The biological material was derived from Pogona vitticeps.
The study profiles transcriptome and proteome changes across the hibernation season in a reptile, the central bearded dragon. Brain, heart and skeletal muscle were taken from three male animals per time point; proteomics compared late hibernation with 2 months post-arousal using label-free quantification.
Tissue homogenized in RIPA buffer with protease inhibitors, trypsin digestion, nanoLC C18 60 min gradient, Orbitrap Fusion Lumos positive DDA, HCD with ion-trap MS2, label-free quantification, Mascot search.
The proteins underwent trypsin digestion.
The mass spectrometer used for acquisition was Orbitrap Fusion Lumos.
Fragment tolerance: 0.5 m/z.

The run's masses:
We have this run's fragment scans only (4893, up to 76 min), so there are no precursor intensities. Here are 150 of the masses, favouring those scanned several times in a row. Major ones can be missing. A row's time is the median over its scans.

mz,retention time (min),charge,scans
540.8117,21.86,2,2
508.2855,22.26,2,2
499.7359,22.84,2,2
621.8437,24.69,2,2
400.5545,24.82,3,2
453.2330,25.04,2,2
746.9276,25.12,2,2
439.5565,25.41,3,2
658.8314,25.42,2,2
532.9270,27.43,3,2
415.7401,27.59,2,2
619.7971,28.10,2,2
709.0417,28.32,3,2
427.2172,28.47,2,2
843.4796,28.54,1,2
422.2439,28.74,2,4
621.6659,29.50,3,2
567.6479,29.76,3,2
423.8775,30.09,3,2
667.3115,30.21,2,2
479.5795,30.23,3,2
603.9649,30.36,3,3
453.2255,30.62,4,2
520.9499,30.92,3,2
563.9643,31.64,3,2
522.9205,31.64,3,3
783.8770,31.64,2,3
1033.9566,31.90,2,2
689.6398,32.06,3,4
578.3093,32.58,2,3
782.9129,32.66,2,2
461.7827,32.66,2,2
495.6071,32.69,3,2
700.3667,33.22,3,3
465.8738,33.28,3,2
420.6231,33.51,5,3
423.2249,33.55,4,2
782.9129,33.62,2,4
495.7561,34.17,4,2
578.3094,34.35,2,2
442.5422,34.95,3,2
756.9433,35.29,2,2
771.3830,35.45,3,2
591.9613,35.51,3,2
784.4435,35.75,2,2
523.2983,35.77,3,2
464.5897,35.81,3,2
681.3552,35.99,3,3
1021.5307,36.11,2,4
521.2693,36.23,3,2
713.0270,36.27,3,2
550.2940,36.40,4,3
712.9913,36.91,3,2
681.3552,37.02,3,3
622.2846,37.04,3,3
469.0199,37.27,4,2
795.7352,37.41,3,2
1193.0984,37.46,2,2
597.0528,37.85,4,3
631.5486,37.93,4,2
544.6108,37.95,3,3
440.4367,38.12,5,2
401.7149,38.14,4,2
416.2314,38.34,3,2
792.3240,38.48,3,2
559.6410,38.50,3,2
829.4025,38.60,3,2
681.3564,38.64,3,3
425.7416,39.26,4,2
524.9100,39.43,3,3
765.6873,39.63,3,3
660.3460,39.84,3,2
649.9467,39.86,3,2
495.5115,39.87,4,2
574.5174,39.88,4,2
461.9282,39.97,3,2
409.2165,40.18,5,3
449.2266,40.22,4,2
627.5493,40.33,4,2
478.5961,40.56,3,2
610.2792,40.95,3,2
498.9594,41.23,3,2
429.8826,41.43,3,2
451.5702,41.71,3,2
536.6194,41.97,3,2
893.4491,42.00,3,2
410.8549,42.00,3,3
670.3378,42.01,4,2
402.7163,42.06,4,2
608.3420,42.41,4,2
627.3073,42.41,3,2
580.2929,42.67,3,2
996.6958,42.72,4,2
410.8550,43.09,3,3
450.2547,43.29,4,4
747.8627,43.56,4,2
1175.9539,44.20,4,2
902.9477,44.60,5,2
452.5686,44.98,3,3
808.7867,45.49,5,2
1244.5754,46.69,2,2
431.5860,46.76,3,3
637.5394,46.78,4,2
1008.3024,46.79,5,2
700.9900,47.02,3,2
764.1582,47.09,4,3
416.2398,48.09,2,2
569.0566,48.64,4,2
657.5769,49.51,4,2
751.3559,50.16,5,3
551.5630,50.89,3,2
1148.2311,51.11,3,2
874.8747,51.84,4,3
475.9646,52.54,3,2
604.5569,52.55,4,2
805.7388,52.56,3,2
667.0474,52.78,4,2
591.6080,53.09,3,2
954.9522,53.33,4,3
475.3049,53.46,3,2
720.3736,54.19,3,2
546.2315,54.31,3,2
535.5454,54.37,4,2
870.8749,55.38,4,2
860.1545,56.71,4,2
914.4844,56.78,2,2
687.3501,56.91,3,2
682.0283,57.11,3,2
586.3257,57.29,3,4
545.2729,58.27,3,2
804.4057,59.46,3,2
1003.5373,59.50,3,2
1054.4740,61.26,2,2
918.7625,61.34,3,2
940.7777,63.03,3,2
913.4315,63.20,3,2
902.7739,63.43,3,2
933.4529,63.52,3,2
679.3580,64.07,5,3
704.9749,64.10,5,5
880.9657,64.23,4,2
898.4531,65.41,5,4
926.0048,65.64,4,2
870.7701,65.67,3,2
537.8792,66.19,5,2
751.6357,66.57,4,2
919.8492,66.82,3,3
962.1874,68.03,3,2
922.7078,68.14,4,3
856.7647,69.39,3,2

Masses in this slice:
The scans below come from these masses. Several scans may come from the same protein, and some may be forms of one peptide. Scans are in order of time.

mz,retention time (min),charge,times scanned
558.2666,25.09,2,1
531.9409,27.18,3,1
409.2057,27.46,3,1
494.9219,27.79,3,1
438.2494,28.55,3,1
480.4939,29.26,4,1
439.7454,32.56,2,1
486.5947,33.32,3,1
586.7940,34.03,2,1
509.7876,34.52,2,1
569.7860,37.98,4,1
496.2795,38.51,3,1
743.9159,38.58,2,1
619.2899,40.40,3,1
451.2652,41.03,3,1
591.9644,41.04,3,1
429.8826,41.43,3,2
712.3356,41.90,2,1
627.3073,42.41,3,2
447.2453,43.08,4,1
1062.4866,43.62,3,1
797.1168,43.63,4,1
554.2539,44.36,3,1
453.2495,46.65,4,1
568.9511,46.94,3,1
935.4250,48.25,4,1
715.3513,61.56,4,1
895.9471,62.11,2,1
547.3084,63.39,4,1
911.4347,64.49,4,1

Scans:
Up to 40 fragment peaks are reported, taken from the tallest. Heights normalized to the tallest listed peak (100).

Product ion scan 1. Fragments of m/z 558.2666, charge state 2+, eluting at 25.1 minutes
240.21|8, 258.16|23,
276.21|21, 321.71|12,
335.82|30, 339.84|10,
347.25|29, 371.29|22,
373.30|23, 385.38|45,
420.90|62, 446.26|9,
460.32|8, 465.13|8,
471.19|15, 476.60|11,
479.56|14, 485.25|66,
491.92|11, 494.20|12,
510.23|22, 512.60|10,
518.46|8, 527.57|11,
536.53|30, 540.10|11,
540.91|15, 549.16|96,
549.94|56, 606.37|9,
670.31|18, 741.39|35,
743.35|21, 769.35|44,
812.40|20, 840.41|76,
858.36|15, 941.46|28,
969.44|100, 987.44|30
Identified fragments:
969.44  b8
549.16  p-H2O(2+)
840.41  b7
485.25  b8(2+)
420.90  b7(2+) or y7-H2O(2+)
385.38  b6(2+)
769.35  b6
335.82  b5(2+)
347.25  y3
941.46  a8
258.16  b2
373.30  b3
510.23  b4
276.21  y2
743.35  y6
812.40  a7
670.31  b5
858.36  y7
606.37  y5
446.26  y4
240.21  b2-H2O
Ranking:
* TRDHC[Carbamidomethyl]VAEK (prob. 99%)
From: Cytochrome b-c1 complex subunit 6 (UQCRH, A0ABM5G7Q4)

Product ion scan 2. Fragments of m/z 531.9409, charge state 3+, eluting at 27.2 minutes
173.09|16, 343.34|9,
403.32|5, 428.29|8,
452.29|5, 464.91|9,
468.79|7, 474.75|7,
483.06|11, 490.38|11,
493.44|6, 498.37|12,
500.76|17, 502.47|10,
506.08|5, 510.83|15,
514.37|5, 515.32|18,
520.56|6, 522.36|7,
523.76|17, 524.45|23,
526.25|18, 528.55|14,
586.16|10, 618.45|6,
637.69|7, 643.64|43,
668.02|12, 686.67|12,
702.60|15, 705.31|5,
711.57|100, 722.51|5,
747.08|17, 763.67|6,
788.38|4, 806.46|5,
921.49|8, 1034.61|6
Identified fragments:
711.57  y14(2+)
526.25  p-H2O(3+)
747.08  y15(2+)
173.09  b2
702.60  y14-H2O(2+)
498.37  y15(3+)
668.02  y13(2+)
490.38  y5
921.49  y9
474.75  y14(3+)
1034.61  y10
618.45  y6
806.46  y8
705.31  y7
403.32  y4
452.29  y9-H2O(2+)
788.38  b8
Ranking:
* TASGDKLDTSQSGKAK (prob. 99%)
From: Heat shock 70 kDa protein 4L (HSPA4L, A0A6J0SQF3)

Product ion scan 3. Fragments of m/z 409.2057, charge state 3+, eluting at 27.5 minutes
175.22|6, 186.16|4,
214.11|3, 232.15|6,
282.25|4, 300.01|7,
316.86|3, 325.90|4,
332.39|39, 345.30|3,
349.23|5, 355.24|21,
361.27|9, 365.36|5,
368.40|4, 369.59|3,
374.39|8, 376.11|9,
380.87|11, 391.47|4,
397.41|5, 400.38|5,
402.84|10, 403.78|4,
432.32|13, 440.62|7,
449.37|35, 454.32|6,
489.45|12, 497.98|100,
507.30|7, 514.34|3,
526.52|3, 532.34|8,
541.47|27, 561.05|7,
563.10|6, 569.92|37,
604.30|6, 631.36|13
Identified fragments:
497.98  y9(2+) or b10(2+)
332.39  y9(3+) or b10(3+)
569.92  y11(2+)
449.37  y8(2+)
541.47  y10(2+)
432.32  y4
380.87  y7(2+)
361.27  y10(3+)
532.34  y10-H2O(2+)
175.22  y1
345.30  y3
Ranking:
* SGSPHRGDSIGR (prob. 99%)
From: Regulating synaptic membrane exocytosis protein 2 isoform X41 (RIMS2, A0ABM5GCG5)

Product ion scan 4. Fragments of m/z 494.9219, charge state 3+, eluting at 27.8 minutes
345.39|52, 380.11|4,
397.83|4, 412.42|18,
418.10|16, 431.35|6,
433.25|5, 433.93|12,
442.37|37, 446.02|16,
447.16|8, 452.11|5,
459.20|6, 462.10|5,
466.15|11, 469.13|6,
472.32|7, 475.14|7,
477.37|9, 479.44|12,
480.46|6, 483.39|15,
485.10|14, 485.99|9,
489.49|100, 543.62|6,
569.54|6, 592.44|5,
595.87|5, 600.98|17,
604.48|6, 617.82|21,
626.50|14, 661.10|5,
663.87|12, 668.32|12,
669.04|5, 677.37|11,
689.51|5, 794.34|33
Identified fragments:
345.39  y6(2+)
794.34  b8
418.10  y11(3+)
626.50  y11(2+)
466.15  b5
472.32  y4-NH3
Ranking:
* SGSPHRGDSIGRTR (prob. 90%)
From: Regulating synaptic membrane exocytosis protein 2 isoform X41 (RIMS2, A0ABM5GCG5)

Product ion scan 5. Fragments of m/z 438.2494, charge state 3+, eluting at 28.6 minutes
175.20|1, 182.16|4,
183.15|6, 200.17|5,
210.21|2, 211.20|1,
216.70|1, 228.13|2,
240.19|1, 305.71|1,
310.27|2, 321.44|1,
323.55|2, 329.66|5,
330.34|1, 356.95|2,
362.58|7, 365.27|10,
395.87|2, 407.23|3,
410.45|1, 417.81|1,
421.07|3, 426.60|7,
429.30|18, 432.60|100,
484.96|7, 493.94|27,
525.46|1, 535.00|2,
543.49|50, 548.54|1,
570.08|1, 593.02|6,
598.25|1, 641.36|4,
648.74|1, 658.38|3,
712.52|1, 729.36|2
Identified fragments:
432.60  p-H2O(3+)
543.49  y9(2+)
493.94  y8(2+)
429.30  y7(2+)
365.27  y6(2+)
484.96  y8-H2O(2+)
593.02  y10(2+)
200.17  a2
641.36  y5-NH3
658.38  y5
210.21  b2-H2O
Ranking:
* QVVEKAPERTR (prob. 99%)
From: RNA helicase (DHX36, A0A6J0SRR7)

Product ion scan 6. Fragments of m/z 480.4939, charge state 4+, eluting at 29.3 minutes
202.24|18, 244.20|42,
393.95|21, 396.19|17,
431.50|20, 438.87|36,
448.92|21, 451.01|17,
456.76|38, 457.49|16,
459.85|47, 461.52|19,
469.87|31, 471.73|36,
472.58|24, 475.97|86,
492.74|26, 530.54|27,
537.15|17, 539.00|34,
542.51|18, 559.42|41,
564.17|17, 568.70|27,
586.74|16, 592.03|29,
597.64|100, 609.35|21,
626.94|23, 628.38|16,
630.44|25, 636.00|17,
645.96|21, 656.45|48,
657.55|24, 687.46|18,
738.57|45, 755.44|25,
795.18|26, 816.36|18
Identified fragments:
475.97  p-H2O(4+)
559.42  y5
630.44  y6
393.95  y8(2+)
431.50  y3
687.46  y7
564.17  y18(3+)
Ranking:
* NDGSQSDTAVGTVGAAGKKR (prob. 90%)
From: Regulating synaptic membrane exocytosis protein 2 isoform X41 (RIMS2, A0ABM5GCG5)

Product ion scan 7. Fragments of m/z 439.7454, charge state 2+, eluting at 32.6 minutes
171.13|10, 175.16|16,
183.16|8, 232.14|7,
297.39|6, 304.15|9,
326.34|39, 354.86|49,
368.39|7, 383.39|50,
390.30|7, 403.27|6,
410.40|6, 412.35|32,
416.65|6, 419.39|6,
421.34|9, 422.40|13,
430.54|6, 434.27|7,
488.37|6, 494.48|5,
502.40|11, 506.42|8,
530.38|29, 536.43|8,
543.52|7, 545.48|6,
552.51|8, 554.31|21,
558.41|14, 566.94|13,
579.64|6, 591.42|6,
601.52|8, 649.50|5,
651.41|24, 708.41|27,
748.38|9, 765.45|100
Identified fragments:
765.45  y7
383.39  y7(2+)
354.86  y6(2+)
326.34  y5(2+)
708.41  y6
651.41  y5
554.31  y4
175.16  y1
171.13  b2
748.38  y7-NH3
304.15  y2
410.40  a5
Ranking:
* LGGPIHER (prob. 99%)
From: Heat shock 70 kDa protein 4L (HSPA4L, A0A6J0SQF3)

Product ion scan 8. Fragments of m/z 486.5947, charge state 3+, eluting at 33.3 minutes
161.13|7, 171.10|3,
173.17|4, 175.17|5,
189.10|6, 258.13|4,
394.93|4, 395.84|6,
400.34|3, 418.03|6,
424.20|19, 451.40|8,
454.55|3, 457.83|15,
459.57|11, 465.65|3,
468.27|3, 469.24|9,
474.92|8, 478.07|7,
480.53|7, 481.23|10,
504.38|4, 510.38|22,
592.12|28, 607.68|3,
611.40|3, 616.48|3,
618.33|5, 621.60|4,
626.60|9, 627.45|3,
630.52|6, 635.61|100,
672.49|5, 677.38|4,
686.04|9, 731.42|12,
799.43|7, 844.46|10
Identified fragments:
635.61  y11(2+)
592.12  y10(2+)
510.38  y9(2+)
424.20  y11(3+)
457.83  y12(3+)
459.57  y8(2+)
626.60  y11-H2O(2+)
686.04  y12(2+)
161.13  a2
395.84  y7(2+)
189.10  b2
175.17  y1
258.13  b3-H2O
677.38  y6
400.34  y3-H2O
171.10  b2-H2O
Ranking:
* STSYTKIASTSRR (prob. 99%)
From: non-specific serine/threonine protein kinase (DCLK1, A0A6J0SWQ0)

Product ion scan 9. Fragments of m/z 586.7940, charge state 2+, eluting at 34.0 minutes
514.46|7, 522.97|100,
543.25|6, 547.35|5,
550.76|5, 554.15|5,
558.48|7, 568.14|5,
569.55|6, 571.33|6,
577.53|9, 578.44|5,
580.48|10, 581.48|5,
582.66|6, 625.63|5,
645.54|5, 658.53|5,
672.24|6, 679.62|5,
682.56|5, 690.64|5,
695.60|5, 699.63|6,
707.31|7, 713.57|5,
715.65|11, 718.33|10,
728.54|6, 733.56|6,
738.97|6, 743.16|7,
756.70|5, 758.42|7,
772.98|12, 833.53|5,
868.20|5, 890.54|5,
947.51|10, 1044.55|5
Identified fragments:
522.97  y10(2+)
718.33  y6
947.51  y9
577.53  p-H2O(2+)
571.33  y5
1044.55  y10
890.54  y8
833.53  y7
Ranking:
* GAPGGDFGPNKR (prob. 99%)
From: Non-POU domain-containing octamer-binding protein isoform X1 (NONO, A0A6J0TT90)

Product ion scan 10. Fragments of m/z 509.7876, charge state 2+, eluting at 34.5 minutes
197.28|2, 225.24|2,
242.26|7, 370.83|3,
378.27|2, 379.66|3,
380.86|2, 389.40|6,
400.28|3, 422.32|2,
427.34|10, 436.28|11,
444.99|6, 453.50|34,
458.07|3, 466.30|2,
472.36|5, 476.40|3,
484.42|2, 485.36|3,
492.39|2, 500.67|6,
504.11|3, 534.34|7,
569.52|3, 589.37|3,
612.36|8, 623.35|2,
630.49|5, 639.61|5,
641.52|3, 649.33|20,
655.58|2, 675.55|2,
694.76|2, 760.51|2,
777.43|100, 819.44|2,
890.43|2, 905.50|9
Identified fragments:
777.43  y6
453.50  y7(2+)
649.33  y5
427.34  b7(2+)
905.50  y7
242.26  b2
534.34  y4
389.40  y6(2+)
641.52  b5
485.36  b4
225.24  b2-NH3
378.27  y3
Ranking:
* LKKDRPDF (prob. 99%)
From: Cytochrome c oxidase subunit NDUFA4-like (LOC110082606, A0A6J0UCI9)

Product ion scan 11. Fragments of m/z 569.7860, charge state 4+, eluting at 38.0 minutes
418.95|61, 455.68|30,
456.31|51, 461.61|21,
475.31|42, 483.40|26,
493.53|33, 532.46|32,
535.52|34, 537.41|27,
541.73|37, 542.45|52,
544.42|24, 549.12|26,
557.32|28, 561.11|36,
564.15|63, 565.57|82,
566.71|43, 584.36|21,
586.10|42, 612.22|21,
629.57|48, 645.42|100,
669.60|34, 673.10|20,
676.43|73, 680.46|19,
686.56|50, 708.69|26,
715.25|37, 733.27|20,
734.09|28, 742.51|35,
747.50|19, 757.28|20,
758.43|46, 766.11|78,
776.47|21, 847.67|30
Identified fragments:
645.42  b5
565.57  p-H2O(4+)
686.56  y13(2+)
629.57  y12(2+)
586.10  y11(2+)
532.46  b4
557.32  y10(2+)
776.47  b6
612.22  y5
Ranking:
* KQFQLMENSGQASNTTAHKR (prob. 90%)
From: PALM2-AKAP2 fusion protein isoform X1 (PALM2AKAP2, A0A6J0TGT0)

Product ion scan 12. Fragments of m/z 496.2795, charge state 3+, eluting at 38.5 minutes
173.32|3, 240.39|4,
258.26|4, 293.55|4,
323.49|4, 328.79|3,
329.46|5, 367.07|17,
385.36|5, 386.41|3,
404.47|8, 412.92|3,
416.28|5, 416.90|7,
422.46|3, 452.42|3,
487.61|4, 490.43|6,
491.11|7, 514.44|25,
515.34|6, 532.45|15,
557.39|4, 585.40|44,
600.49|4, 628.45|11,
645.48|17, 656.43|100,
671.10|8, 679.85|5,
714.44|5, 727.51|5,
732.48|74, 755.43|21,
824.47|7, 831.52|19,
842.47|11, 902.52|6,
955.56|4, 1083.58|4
Identified fragments:
656.43  b6
732.48  y6
585.40  b5
514.44  b4
755.43  b7
831.52  y7
645.48  y5
367.07  y6(2+)
532.45  y4
842.47  b8
628.45  y5-NH3
404.47  y3
671.10  b12(2+)
824.47  b8-H2O
490.43  p-H2O(3+)
902.52  y8
385.36  b3
416.28  y7(2+)
1083.58  b10
557.39  a5
487.61  y9(2+)
323.49  y5(2+)
955.56  b9
600.49  y11-H2O(2+)
412.92  b8-H2O(2+)
328.79  b6(2+)
Ranking:
* RLDEAAVSLQKEK (prob. 99%)
From: Gamma-soluble NSF attachment protein (NAPG, A0A6J0TSN5)

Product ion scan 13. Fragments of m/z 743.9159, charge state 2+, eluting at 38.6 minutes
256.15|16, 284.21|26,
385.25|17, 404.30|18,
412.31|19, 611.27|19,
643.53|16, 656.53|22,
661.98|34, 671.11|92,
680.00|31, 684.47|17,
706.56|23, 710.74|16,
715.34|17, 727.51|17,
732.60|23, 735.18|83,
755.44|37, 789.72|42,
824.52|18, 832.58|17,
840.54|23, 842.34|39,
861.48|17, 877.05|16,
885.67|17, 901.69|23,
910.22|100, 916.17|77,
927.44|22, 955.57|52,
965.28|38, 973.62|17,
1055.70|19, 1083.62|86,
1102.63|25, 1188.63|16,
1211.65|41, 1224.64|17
Same neutral mass as scan 12, in a different charge state and at about the same time. The peaks in common include scan 12's b3, b7, b8, b9, b10, b12(2+), y3 and y6.
Identified fragments:
671.11  b12(2+)
1083.62  b10
735.18  p-H2O(2+)
955.57  b9
1211.65  b11
842.34  b8
755.44  b7
1102.63  y10
732.60  y6
824.52  b8-H2O
404.30  y3
973.62  y9
715.34  y6-NH3
385.25  b3
Ranking:
* RLDEAAVSLQKEK (prob. 99%)
From: Gamma-soluble NSF attachment protein (NAPG, A0A6J0TSN5)

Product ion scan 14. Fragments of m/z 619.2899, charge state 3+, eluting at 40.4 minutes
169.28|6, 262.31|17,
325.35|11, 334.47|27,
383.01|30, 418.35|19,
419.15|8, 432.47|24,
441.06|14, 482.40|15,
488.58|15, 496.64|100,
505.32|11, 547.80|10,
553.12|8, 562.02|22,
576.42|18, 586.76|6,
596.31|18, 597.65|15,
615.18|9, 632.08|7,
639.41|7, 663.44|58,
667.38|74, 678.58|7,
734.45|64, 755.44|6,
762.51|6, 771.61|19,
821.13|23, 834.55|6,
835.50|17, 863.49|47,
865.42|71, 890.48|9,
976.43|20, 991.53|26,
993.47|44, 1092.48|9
Identified fragments:
496.64  b8(2+)
667.38  b5
865.42  y8
734.45  y7
663.44  y6
863.49  b7
993.47  y9
383.01  b6(2+)
334.47  b5(2+)
991.53  b8
432.47  b7(2+)
562.02  b9(2+) or y15(3+)
576.42  y5
596.31  b4
835.50  a7
262.31  y2
597.65  b10(2+)
505.32  y4
1092.48  y10
632.08  b11-H2O(2+)
639.41  a5
Ranking:
* [Acetyl]-MRHEAPVQMASAQDSR (prob. 99%)
From: Ras-related protein Rab-3 (RAB3C, A0A6J0V1I5)

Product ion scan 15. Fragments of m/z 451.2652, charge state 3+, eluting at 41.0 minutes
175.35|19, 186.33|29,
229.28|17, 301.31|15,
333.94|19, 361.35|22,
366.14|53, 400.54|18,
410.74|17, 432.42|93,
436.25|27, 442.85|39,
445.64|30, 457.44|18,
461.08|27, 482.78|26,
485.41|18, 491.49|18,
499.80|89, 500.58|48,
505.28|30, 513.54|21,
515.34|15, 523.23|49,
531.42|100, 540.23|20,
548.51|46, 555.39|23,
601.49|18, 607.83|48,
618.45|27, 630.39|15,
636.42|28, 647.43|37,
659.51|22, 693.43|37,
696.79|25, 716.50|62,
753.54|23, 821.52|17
Identified fragments:
531.42  y5
432.42  y4
716.50  y7
523.23  b5 or y10(2+)
607.83  y12(2+)
693.43  b7
445.64  p-H2O(3+)
505.28  b5-H2O
636.42  b6
461.08  b9(2+)
436.25  b4
361.35  y3
659.51  y6
821.52  b8
Ranking:
* HGLQSLGKVAVSR (prob. 99%)
From: Protein PRRC2C isoform X1 (PRRC2C, A0A6J0U2U6)

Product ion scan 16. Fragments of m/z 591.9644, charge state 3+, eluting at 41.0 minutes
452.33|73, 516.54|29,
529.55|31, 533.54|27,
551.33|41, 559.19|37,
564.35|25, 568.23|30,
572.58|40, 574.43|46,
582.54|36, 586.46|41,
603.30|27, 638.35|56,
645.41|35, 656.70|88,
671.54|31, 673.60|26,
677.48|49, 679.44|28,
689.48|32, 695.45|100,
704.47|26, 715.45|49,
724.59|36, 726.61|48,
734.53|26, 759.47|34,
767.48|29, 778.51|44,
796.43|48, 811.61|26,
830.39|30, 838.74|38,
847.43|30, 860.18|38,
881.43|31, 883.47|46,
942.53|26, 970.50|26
Identified fragments:
695.45  y7
452.33  y4
638.35  y6
796.43  y8
883.47  y9
551.33  y5
679.44  a6
603.30  b5-NH3 or b12-H2O(2+)
970.50  y10
Ranking:
* QYKISSPSSTGSVGYGR (prob. 99%)
From: Actin-binding LIM protein 2 (ABLIM2, A0A6J0UTC9)

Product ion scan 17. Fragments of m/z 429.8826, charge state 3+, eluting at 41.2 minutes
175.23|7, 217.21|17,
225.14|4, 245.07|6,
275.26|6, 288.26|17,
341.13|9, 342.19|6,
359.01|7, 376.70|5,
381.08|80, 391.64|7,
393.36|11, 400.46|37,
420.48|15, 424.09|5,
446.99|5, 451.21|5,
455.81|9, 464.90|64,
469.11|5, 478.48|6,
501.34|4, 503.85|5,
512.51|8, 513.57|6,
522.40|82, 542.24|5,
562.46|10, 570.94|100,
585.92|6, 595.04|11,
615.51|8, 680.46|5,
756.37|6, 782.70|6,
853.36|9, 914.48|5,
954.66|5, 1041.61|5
Identified fragments: none
Ranking: unassigned

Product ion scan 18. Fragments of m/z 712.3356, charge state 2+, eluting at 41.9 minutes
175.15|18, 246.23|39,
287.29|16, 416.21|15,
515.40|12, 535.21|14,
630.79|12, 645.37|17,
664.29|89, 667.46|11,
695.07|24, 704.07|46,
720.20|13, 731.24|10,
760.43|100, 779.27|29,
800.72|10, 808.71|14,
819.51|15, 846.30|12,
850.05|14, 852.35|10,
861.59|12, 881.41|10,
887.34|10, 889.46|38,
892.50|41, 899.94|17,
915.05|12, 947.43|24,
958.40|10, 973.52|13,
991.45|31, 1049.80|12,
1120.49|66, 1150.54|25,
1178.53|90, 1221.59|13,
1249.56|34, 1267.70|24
Identified fragments:
760.43  b6
1178.53  b9
664.29  y5
1120.49  y9
892.50  y7
246.23  y2
889.46  b7
1249.56  b10
991.45  y8
779.27  y6
1150.54  a9
175.15  y1
645.37  b5
287.29  b2-NH3
416.21  b3-NH3
535.21  y4
973.52  y8-H2O
1221.59  a10
515.40  b4-NH3
Ranking:
* FREVLDEC[Carbamidomethyl]EAR (prob. 99%)
From: Cytochrome b-c1 complex subunit 6 (UQCRH, A0ABM5G7Q4)

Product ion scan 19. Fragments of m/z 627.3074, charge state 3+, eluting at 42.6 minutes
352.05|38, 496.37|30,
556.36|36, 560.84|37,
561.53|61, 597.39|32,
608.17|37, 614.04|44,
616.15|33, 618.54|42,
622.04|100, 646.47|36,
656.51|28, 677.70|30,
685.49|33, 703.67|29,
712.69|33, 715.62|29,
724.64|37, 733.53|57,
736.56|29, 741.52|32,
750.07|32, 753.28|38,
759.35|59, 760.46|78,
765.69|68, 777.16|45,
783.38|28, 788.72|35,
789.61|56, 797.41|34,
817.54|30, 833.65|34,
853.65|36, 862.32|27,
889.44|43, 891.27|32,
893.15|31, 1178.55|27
Relative to scan 18, this peptide measures about 456.24 Da heavier. Shared peaks include that scan's b6, b7 and b9.
Identified fragments:
760.46  b6
889.44  b7
618.54  y10(2+)
753.28  b12(2+)
560.84  y9(2+)
724.64  y12(2+)
853.65  b14(2+)
788.72  y13(2+)
496.37  y8(2+)
703.67  b11(2+)
715.62  y12-H2O(2+)
1178.55  b9
Ranking:
* FREVLDEC[Carbamidomethyl]EARVNSR (prob. 99%)
From: Cytochrome b-c1 complex subunit 6 (UQCRH, A0ABM5G7Q4)

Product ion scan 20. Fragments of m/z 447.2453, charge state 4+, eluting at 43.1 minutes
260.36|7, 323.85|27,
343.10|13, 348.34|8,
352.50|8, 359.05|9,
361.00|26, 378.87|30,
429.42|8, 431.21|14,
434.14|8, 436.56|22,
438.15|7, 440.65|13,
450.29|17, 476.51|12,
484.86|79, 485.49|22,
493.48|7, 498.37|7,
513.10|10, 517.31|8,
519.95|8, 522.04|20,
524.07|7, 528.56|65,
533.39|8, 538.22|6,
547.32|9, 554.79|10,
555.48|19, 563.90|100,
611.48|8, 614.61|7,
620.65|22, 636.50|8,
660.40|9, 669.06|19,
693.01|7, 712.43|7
Identified fragments:
563.90  y10(2+)
484.86  y8(2+)
528.56  y9(2+)
378.87  y6(2+)
323.85  y8(3+)
620.65  y11(2+)
436.56  y7(2+)
669.06  y12(2+)
450.29  b4
547.32  b5
660.40  b6
Ranking:
* NSFTPLASPDTVKRPR (prob. 99%)
From: 6-phosphofructo-2-kinase/fructose-2,6-bisphosphatase 2 (PFKFB2, A0ABM5G6Q6)

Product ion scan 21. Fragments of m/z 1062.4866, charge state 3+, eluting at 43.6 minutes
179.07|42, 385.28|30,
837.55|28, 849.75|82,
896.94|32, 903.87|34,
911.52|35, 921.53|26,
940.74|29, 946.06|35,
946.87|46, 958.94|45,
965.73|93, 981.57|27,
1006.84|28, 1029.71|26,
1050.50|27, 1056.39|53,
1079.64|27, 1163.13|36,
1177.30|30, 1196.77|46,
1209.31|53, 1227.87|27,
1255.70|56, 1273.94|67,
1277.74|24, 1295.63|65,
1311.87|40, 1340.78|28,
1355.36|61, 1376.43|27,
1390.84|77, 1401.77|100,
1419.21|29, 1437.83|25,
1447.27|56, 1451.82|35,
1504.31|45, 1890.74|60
Identified fragments:
849.75  b25(3+)
1390.84  b27(2+)
1273.94  b25(2+)
1295.63  b14
1355.36  b26(2+)
1890.74  y17
1209.31  b24(2+)
1056.39  p-H2O(3+)
946.87  b28(3+)
1504.31  b30(2+)
179.07  y1
946.06  y17(2+)
1451.82  y28(2+)
903.87  b26(3+)
896.94  b19(2+)
385.28  b4
1419.21  b28(2+)
940.74  b28-H2O(3+) or b28-NH3(3+)
981.57  b10
1376.43  y12-H2O
1029.71  b21(2+)
921.53  b27-H2O(3+)
1277.74  b14-H2O
Ranking:
* SPVTPQGKADGSAVPGSRVHEEDDEYAGGLC[Carbamidomethyl] (prob. 90%)
From: Gamma-soluble NSF attachment protein (NAPG, A0A6J0TSN5)

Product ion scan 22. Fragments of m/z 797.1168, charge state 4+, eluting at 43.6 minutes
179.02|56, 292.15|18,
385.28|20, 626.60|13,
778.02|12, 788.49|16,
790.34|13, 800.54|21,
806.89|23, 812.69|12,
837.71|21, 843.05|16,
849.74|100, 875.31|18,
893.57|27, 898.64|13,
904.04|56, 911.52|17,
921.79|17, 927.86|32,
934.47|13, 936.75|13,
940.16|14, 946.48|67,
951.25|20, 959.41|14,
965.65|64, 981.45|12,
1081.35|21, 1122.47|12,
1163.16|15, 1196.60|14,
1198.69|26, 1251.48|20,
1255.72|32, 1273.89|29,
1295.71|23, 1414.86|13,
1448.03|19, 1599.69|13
The same neutral mass as scan 21, at another charge and at about the same time. The peaks in common include scan 21's b4, b10, b14, b25(2+), b25(3+), b26(3+) and y1.
Identified fragments:
849.74  b25(3+)
904.04  b26(3+)
179.02  y1
927.86  b27(3+)
1273.89  b25(2+)
1295.71  b14
385.28  b4
1448.03  b29(2+)
292.15  y2
1196.60  b13
934.47  y27(3+)
981.45  b10
Ranking:
* SPVTPQGKADGSAVPGSRVHEEDDEYAGGLC[Carbamidomethyl] (prob. 90%)
From: Gamma-soluble NSF attachment protein (NAPG, A0A6J0TSN5)

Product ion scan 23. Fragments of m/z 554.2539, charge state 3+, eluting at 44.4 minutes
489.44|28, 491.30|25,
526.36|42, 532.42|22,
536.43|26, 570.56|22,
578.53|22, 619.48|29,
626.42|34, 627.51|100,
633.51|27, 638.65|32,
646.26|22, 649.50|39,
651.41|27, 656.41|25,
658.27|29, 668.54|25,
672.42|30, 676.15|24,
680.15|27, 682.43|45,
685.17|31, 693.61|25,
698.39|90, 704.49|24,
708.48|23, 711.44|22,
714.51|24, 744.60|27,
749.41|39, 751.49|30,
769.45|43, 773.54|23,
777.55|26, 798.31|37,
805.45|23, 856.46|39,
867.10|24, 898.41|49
Identified fragments:
627.51  y5
698.39  y6
769.45  y7
526.36  y4
856.46  y8
672.42  b5-H2O
714.51  b12(2+)
805.45  b6
Ranking:
* WKPDYDSAATEYSK (prob. 90%)
From: Gamma-soluble NSF attachment protein (NAPG, A0A6J0TSN5)

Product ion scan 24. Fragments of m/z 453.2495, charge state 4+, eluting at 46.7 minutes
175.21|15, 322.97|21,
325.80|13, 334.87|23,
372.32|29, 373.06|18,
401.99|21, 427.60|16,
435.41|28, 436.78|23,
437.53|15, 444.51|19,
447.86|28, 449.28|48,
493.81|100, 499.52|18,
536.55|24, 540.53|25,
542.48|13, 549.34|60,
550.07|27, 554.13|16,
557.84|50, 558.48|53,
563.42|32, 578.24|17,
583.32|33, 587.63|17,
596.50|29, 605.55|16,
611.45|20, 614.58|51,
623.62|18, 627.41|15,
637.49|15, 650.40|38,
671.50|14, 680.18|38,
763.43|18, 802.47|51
Identified fragments:
493.81  y8(2+)
614.58  y10(2+)
557.84  y9(2+) or y4
680.18  y11(2+)
583.32  b5
435.41  b4-NH3
436.78  y7(2+)
322.97  y5(2+)
444.51  y3
175.21  y1
Ranking:
* GKEHMIQNEVSILRR (prob. 99%)
From: non-specific serine/threonine protein kinase (DCLK1, A0A6J0SWQ0)

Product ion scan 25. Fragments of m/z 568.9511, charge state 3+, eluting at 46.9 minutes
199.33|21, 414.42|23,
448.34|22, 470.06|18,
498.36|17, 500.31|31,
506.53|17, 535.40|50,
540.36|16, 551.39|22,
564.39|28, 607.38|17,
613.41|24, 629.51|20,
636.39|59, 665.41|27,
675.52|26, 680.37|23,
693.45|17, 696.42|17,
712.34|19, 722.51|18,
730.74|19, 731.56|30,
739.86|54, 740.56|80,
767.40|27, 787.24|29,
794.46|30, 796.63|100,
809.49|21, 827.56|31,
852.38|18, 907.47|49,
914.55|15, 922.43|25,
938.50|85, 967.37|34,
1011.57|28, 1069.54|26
Identified fragments:
796.63  y14(2+)
938.50  b8
636.39  y6
739.86  y13(2+)
535.40  y5 or b9(2+)
967.37  y9
767.40  y7
675.52  y12(2+)
1069.54  b9
448.34  y4
809.49  b7
629.51  b11(2+)
730.74  b13(2+) or y13-H2O(2+)
470.06  b8(2+)
Ranking:
* ILERPEAEMTSMAAR (prob. 99%)
From: Septin-5-like isoform X1 (LOC110084497, A0ABM5EMV8)

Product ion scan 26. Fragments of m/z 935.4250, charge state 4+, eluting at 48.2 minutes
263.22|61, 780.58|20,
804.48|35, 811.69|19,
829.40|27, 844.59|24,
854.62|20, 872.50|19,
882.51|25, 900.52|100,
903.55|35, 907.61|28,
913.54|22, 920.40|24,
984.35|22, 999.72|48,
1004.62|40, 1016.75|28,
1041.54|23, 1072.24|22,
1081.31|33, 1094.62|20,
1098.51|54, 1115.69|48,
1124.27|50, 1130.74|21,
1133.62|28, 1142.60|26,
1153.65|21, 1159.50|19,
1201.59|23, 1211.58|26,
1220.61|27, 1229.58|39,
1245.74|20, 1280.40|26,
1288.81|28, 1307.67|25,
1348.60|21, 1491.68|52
Identified fragments:
900.52  b8
263.22  y2
1491.68  y14
1124.27  b20(2+)
1115.69  b20-H2O(2+) or y10-H2O
999.72  b18(2+)
1004.62  y9
804.48  y7
903.55  y8
1081.31  b19(2+)
1133.62  y10
1220.61  y11
829.40  b7
1307.67  y12
882.51  b8-H2O
1072.24  b19-H2O(2+)
1130.74  b31(3+)
1094.62  b10
872.50  a8
811.69  b22(3+)
Ranking:
* GHYKSQQAPPELNSESEDYSPSSSETVRSPNSPF (prob. 90%)
From: non-specific serine/threonine protein kinase (DCLK1, A0A6J0SWQ0)

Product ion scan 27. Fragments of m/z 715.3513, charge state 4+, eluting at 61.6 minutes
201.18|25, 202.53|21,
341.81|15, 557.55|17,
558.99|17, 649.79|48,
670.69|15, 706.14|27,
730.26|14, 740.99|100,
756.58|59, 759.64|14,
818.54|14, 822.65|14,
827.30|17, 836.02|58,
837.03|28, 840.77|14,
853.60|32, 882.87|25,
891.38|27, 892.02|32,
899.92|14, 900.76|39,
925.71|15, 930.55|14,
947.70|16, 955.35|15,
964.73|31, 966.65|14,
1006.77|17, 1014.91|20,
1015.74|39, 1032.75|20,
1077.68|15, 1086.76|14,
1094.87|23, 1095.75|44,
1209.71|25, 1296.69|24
Identified fragments:
836.02  y14(2+)
853.60  y7
964.73  y16(2+)
882.87  b15(2+)
201.18  y2-NH3
1209.71  y10
1296.69  y11
1094.87  y9
1014.91  y17(2+)
557.55  b5
1077.68  y9-NH3
670.69  b6
899.92  y15(2+)
966.65  y8
Ranking:
* NLITDIC[Carbamidomethyl]TEQC[Carbamidomethyl]TLSDQLLPKHC[Carbamidomethyl]AK (prob. 99%)
From: Nck-associated protein 1 (NCKAP1, A0ABM5EVP0)

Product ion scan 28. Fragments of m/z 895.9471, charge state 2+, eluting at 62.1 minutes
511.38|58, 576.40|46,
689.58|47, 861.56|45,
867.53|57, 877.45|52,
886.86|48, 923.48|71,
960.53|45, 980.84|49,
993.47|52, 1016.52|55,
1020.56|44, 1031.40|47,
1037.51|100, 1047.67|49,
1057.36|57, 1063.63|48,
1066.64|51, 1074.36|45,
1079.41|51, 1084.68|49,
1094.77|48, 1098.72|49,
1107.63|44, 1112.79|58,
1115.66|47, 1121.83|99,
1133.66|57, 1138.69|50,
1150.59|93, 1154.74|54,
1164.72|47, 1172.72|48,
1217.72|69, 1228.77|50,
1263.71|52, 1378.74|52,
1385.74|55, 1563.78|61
Identified fragments:
1037.51  y9
1150.59  y10
923.48  y8
1563.78  y14
1378.74  y12
1263.71  y11
886.86  p-H2O(2+)
Ranking:
* QVGQDLINSFIENEGK (prob. 99%)
From: Heat shock 70 kDa protein 4L (HSPA4L, A0A6J0SQF3)

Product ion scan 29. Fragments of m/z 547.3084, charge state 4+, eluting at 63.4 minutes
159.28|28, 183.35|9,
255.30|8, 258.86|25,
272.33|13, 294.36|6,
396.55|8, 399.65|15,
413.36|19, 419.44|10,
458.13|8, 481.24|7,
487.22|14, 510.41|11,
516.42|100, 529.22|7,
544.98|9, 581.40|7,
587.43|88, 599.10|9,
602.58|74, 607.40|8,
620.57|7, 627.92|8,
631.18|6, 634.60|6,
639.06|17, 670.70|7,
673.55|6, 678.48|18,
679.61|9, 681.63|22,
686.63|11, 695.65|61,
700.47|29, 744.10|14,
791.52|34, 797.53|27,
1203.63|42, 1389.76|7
Identified fragments:
516.42  y4
587.43  y5
602.58  b11(2+)
695.65  b12(2+)
1203.63  b11
791.52  b7
700.47  y6
159.28  Imm-W
797.53  y7
258.86  y4(2+)
678.48  b6
639.06  b17(3+)
399.65  y7(2+)
744.10  b13(2+)
272.33  y2
686.63  b12-H2O(2+)
419.44  y3
679.61  b6 iso1
544.98  b10(2+)
396.55  b7(2+)
255.30  y2-NH3
1389.76  b12
Ranking:
* AIHKLDIPSLDWPIAPFPR (prob. 99%)
From: 4-aminobutyrate aminotransferase, mitochondrial (ABAT, A0ABM5F077)

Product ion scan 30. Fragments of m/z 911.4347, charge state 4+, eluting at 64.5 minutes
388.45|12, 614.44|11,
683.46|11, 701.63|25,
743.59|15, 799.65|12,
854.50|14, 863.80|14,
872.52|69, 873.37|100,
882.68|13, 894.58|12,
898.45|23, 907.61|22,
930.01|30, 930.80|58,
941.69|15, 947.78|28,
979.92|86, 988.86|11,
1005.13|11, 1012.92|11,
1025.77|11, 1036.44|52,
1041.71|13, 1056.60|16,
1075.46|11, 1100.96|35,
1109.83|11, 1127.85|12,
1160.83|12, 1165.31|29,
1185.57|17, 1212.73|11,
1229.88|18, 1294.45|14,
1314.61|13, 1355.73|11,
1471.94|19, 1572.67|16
Identified fragments:
979.92  y16(2+)
872.52  y14(2+)
1036.44  y17(2+)
1100.96  y18(2+)
930.01  y15(2+)
1165.31  y19(2+)
1471.94  y24(2+)
1229.88  y20(2+)
1185.57  b12
1056.60  b11
1572.67  b15
941.69  b18-H2O(2+)
1294.45  y21(2+)
1314.61  b13
683.46  b8-H2O
Ranking:
* ALEGGSGEPEEEEEELVDPLTVIREEC[Carbamidomethyl]EKLEK (prob. 90%)
From: Cytochrome b-c1 complex subunit 6 (UQCRH, A0ABM5G7Q4)

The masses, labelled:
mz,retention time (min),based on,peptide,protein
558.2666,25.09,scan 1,TRDHC[Carbamidomethyl]VAEK,UQCRH
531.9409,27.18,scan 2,TASGDKLDTSQSGKAK,HSPA4L
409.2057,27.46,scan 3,SGSPHRGDSIGR,RIMS2
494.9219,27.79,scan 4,SGSPHRGDSIGRTR,RIMS2
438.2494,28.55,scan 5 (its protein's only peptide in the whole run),QVVEKAPERTR,DHX36 (rests on one peptide)
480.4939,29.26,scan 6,NDGSQSDTAVGTVGAAGKKR,RIMS2
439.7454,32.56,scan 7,LGGPIHER,HSPA4L
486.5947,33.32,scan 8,STSYTKIASTSRR,DCLK1
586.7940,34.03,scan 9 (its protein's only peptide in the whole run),GAPGGDFGPNKR,NONO (rests on one peptide)
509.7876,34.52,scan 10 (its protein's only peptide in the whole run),LKKDRPDF,Cytochrome c oxidase subunit NDUFA4-like (A0A6J0UCI9) (rests on one peptide)
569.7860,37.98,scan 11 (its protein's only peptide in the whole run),KQFQLMENSGQASNTTAHKR,PALM2AKAP2 (rests on one peptide)
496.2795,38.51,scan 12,RLDEAAVSLQKEK,NAPG
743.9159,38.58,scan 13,RLDEAAVSLQKEK,NAPG
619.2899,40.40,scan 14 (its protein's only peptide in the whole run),[Acetyl]-MRHEAPVQMASAQDSR,RAB3C (rests on one peptide)
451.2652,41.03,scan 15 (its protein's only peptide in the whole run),HGLQSLGKVAVSR,PRRC2C (rests on one peptide)
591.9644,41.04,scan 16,QYKISSPSSTGSVGYGR,ABLIM2
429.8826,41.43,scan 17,unknown,-
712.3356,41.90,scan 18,FREVLDEC[Carbamidomethyl]EAR,UQCRH
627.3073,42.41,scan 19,FREVLDEC[Carbamidomethyl]EARVNSR,UQCRH
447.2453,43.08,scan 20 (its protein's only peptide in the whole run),NSFTPLASPDTVKRPR,PFKFB2 (rests on one peptide)
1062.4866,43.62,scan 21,SPVTPQGKADGSAVPGSRVHEEDDEYAGGLC[Carbamidomethyl],NAPG
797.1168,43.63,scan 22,SPVTPQGKADGSAVPGSRVHEEDDEYAGGLC[Carbamidomethyl],NAPG
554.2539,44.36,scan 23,WKPDYDSAATEYSK,NAPG
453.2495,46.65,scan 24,GKEHMIQNEVSILRR,DCLK1
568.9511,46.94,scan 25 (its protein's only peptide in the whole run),ILERPEAEMTSMAAR,Septin-5-like isoform X1 (A0ABM5EMV8) (rests on one peptide)
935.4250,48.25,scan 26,GHYKSQQAPPELNSESEDYSPSSSETVRSPNSPF,DCLK1
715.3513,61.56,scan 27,NLITDIC[Carbamidomethyl]TEQC[Carbamidomethyl]TLSDQLLPKHC[Carbamidomethyl]AK,NCKAP1
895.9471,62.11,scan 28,QVGQDLINSFIENEGK,HSPA4L
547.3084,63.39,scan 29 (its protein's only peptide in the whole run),AIHKLDIPSLDWPIAPFPR,ABAT (rests on one peptide)
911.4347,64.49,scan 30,ALEGGSGEPEEEEEELVDPLTVIREEC[Carbamidomethyl]EKLEK,UQCRH

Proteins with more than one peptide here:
- Scans 1, 18, 19 and 30: 4 peptides of Cytochrome b-c1 complex subunit 6 (UQCRH, A0ABM5G7Q4). These scans cover residues 8-39, 43-57 and 74-82 of its 88 residues.
- Scans 2, 7 and 28: 3 peptides of Heat shock 70 kDa protein 4L (HSPA4L, A0A6J0SQF3). These scans cover residues 561-576, 593-608 and 686-693 of its 837 residues.
- Scans 3, 4 and 6: 3 peptides of Regulating synaptic membrane exocytosis protein 2 isoform X41 (RIMS2, A0ABM5GCG5). These scans cover residues 1031-1044 and 1554-1573 of its 1838 residues.
- Scans 8, 24 and 26: 3 peptides of non-specific serine/threonine protein kinase (DCLK1, A0A6J0SWQ0). These scans cover residues 281-293, 428-442 and 707-740 of its 740 residues.
- Scans 12, 13, 21, 22 and 23: 3 peptides of Gamma-soluble NSF attachment protein (NAPG, A0A6J0TSN5). These scans cover residues 27-40, 169-181 and 284-314 of its 314 residues.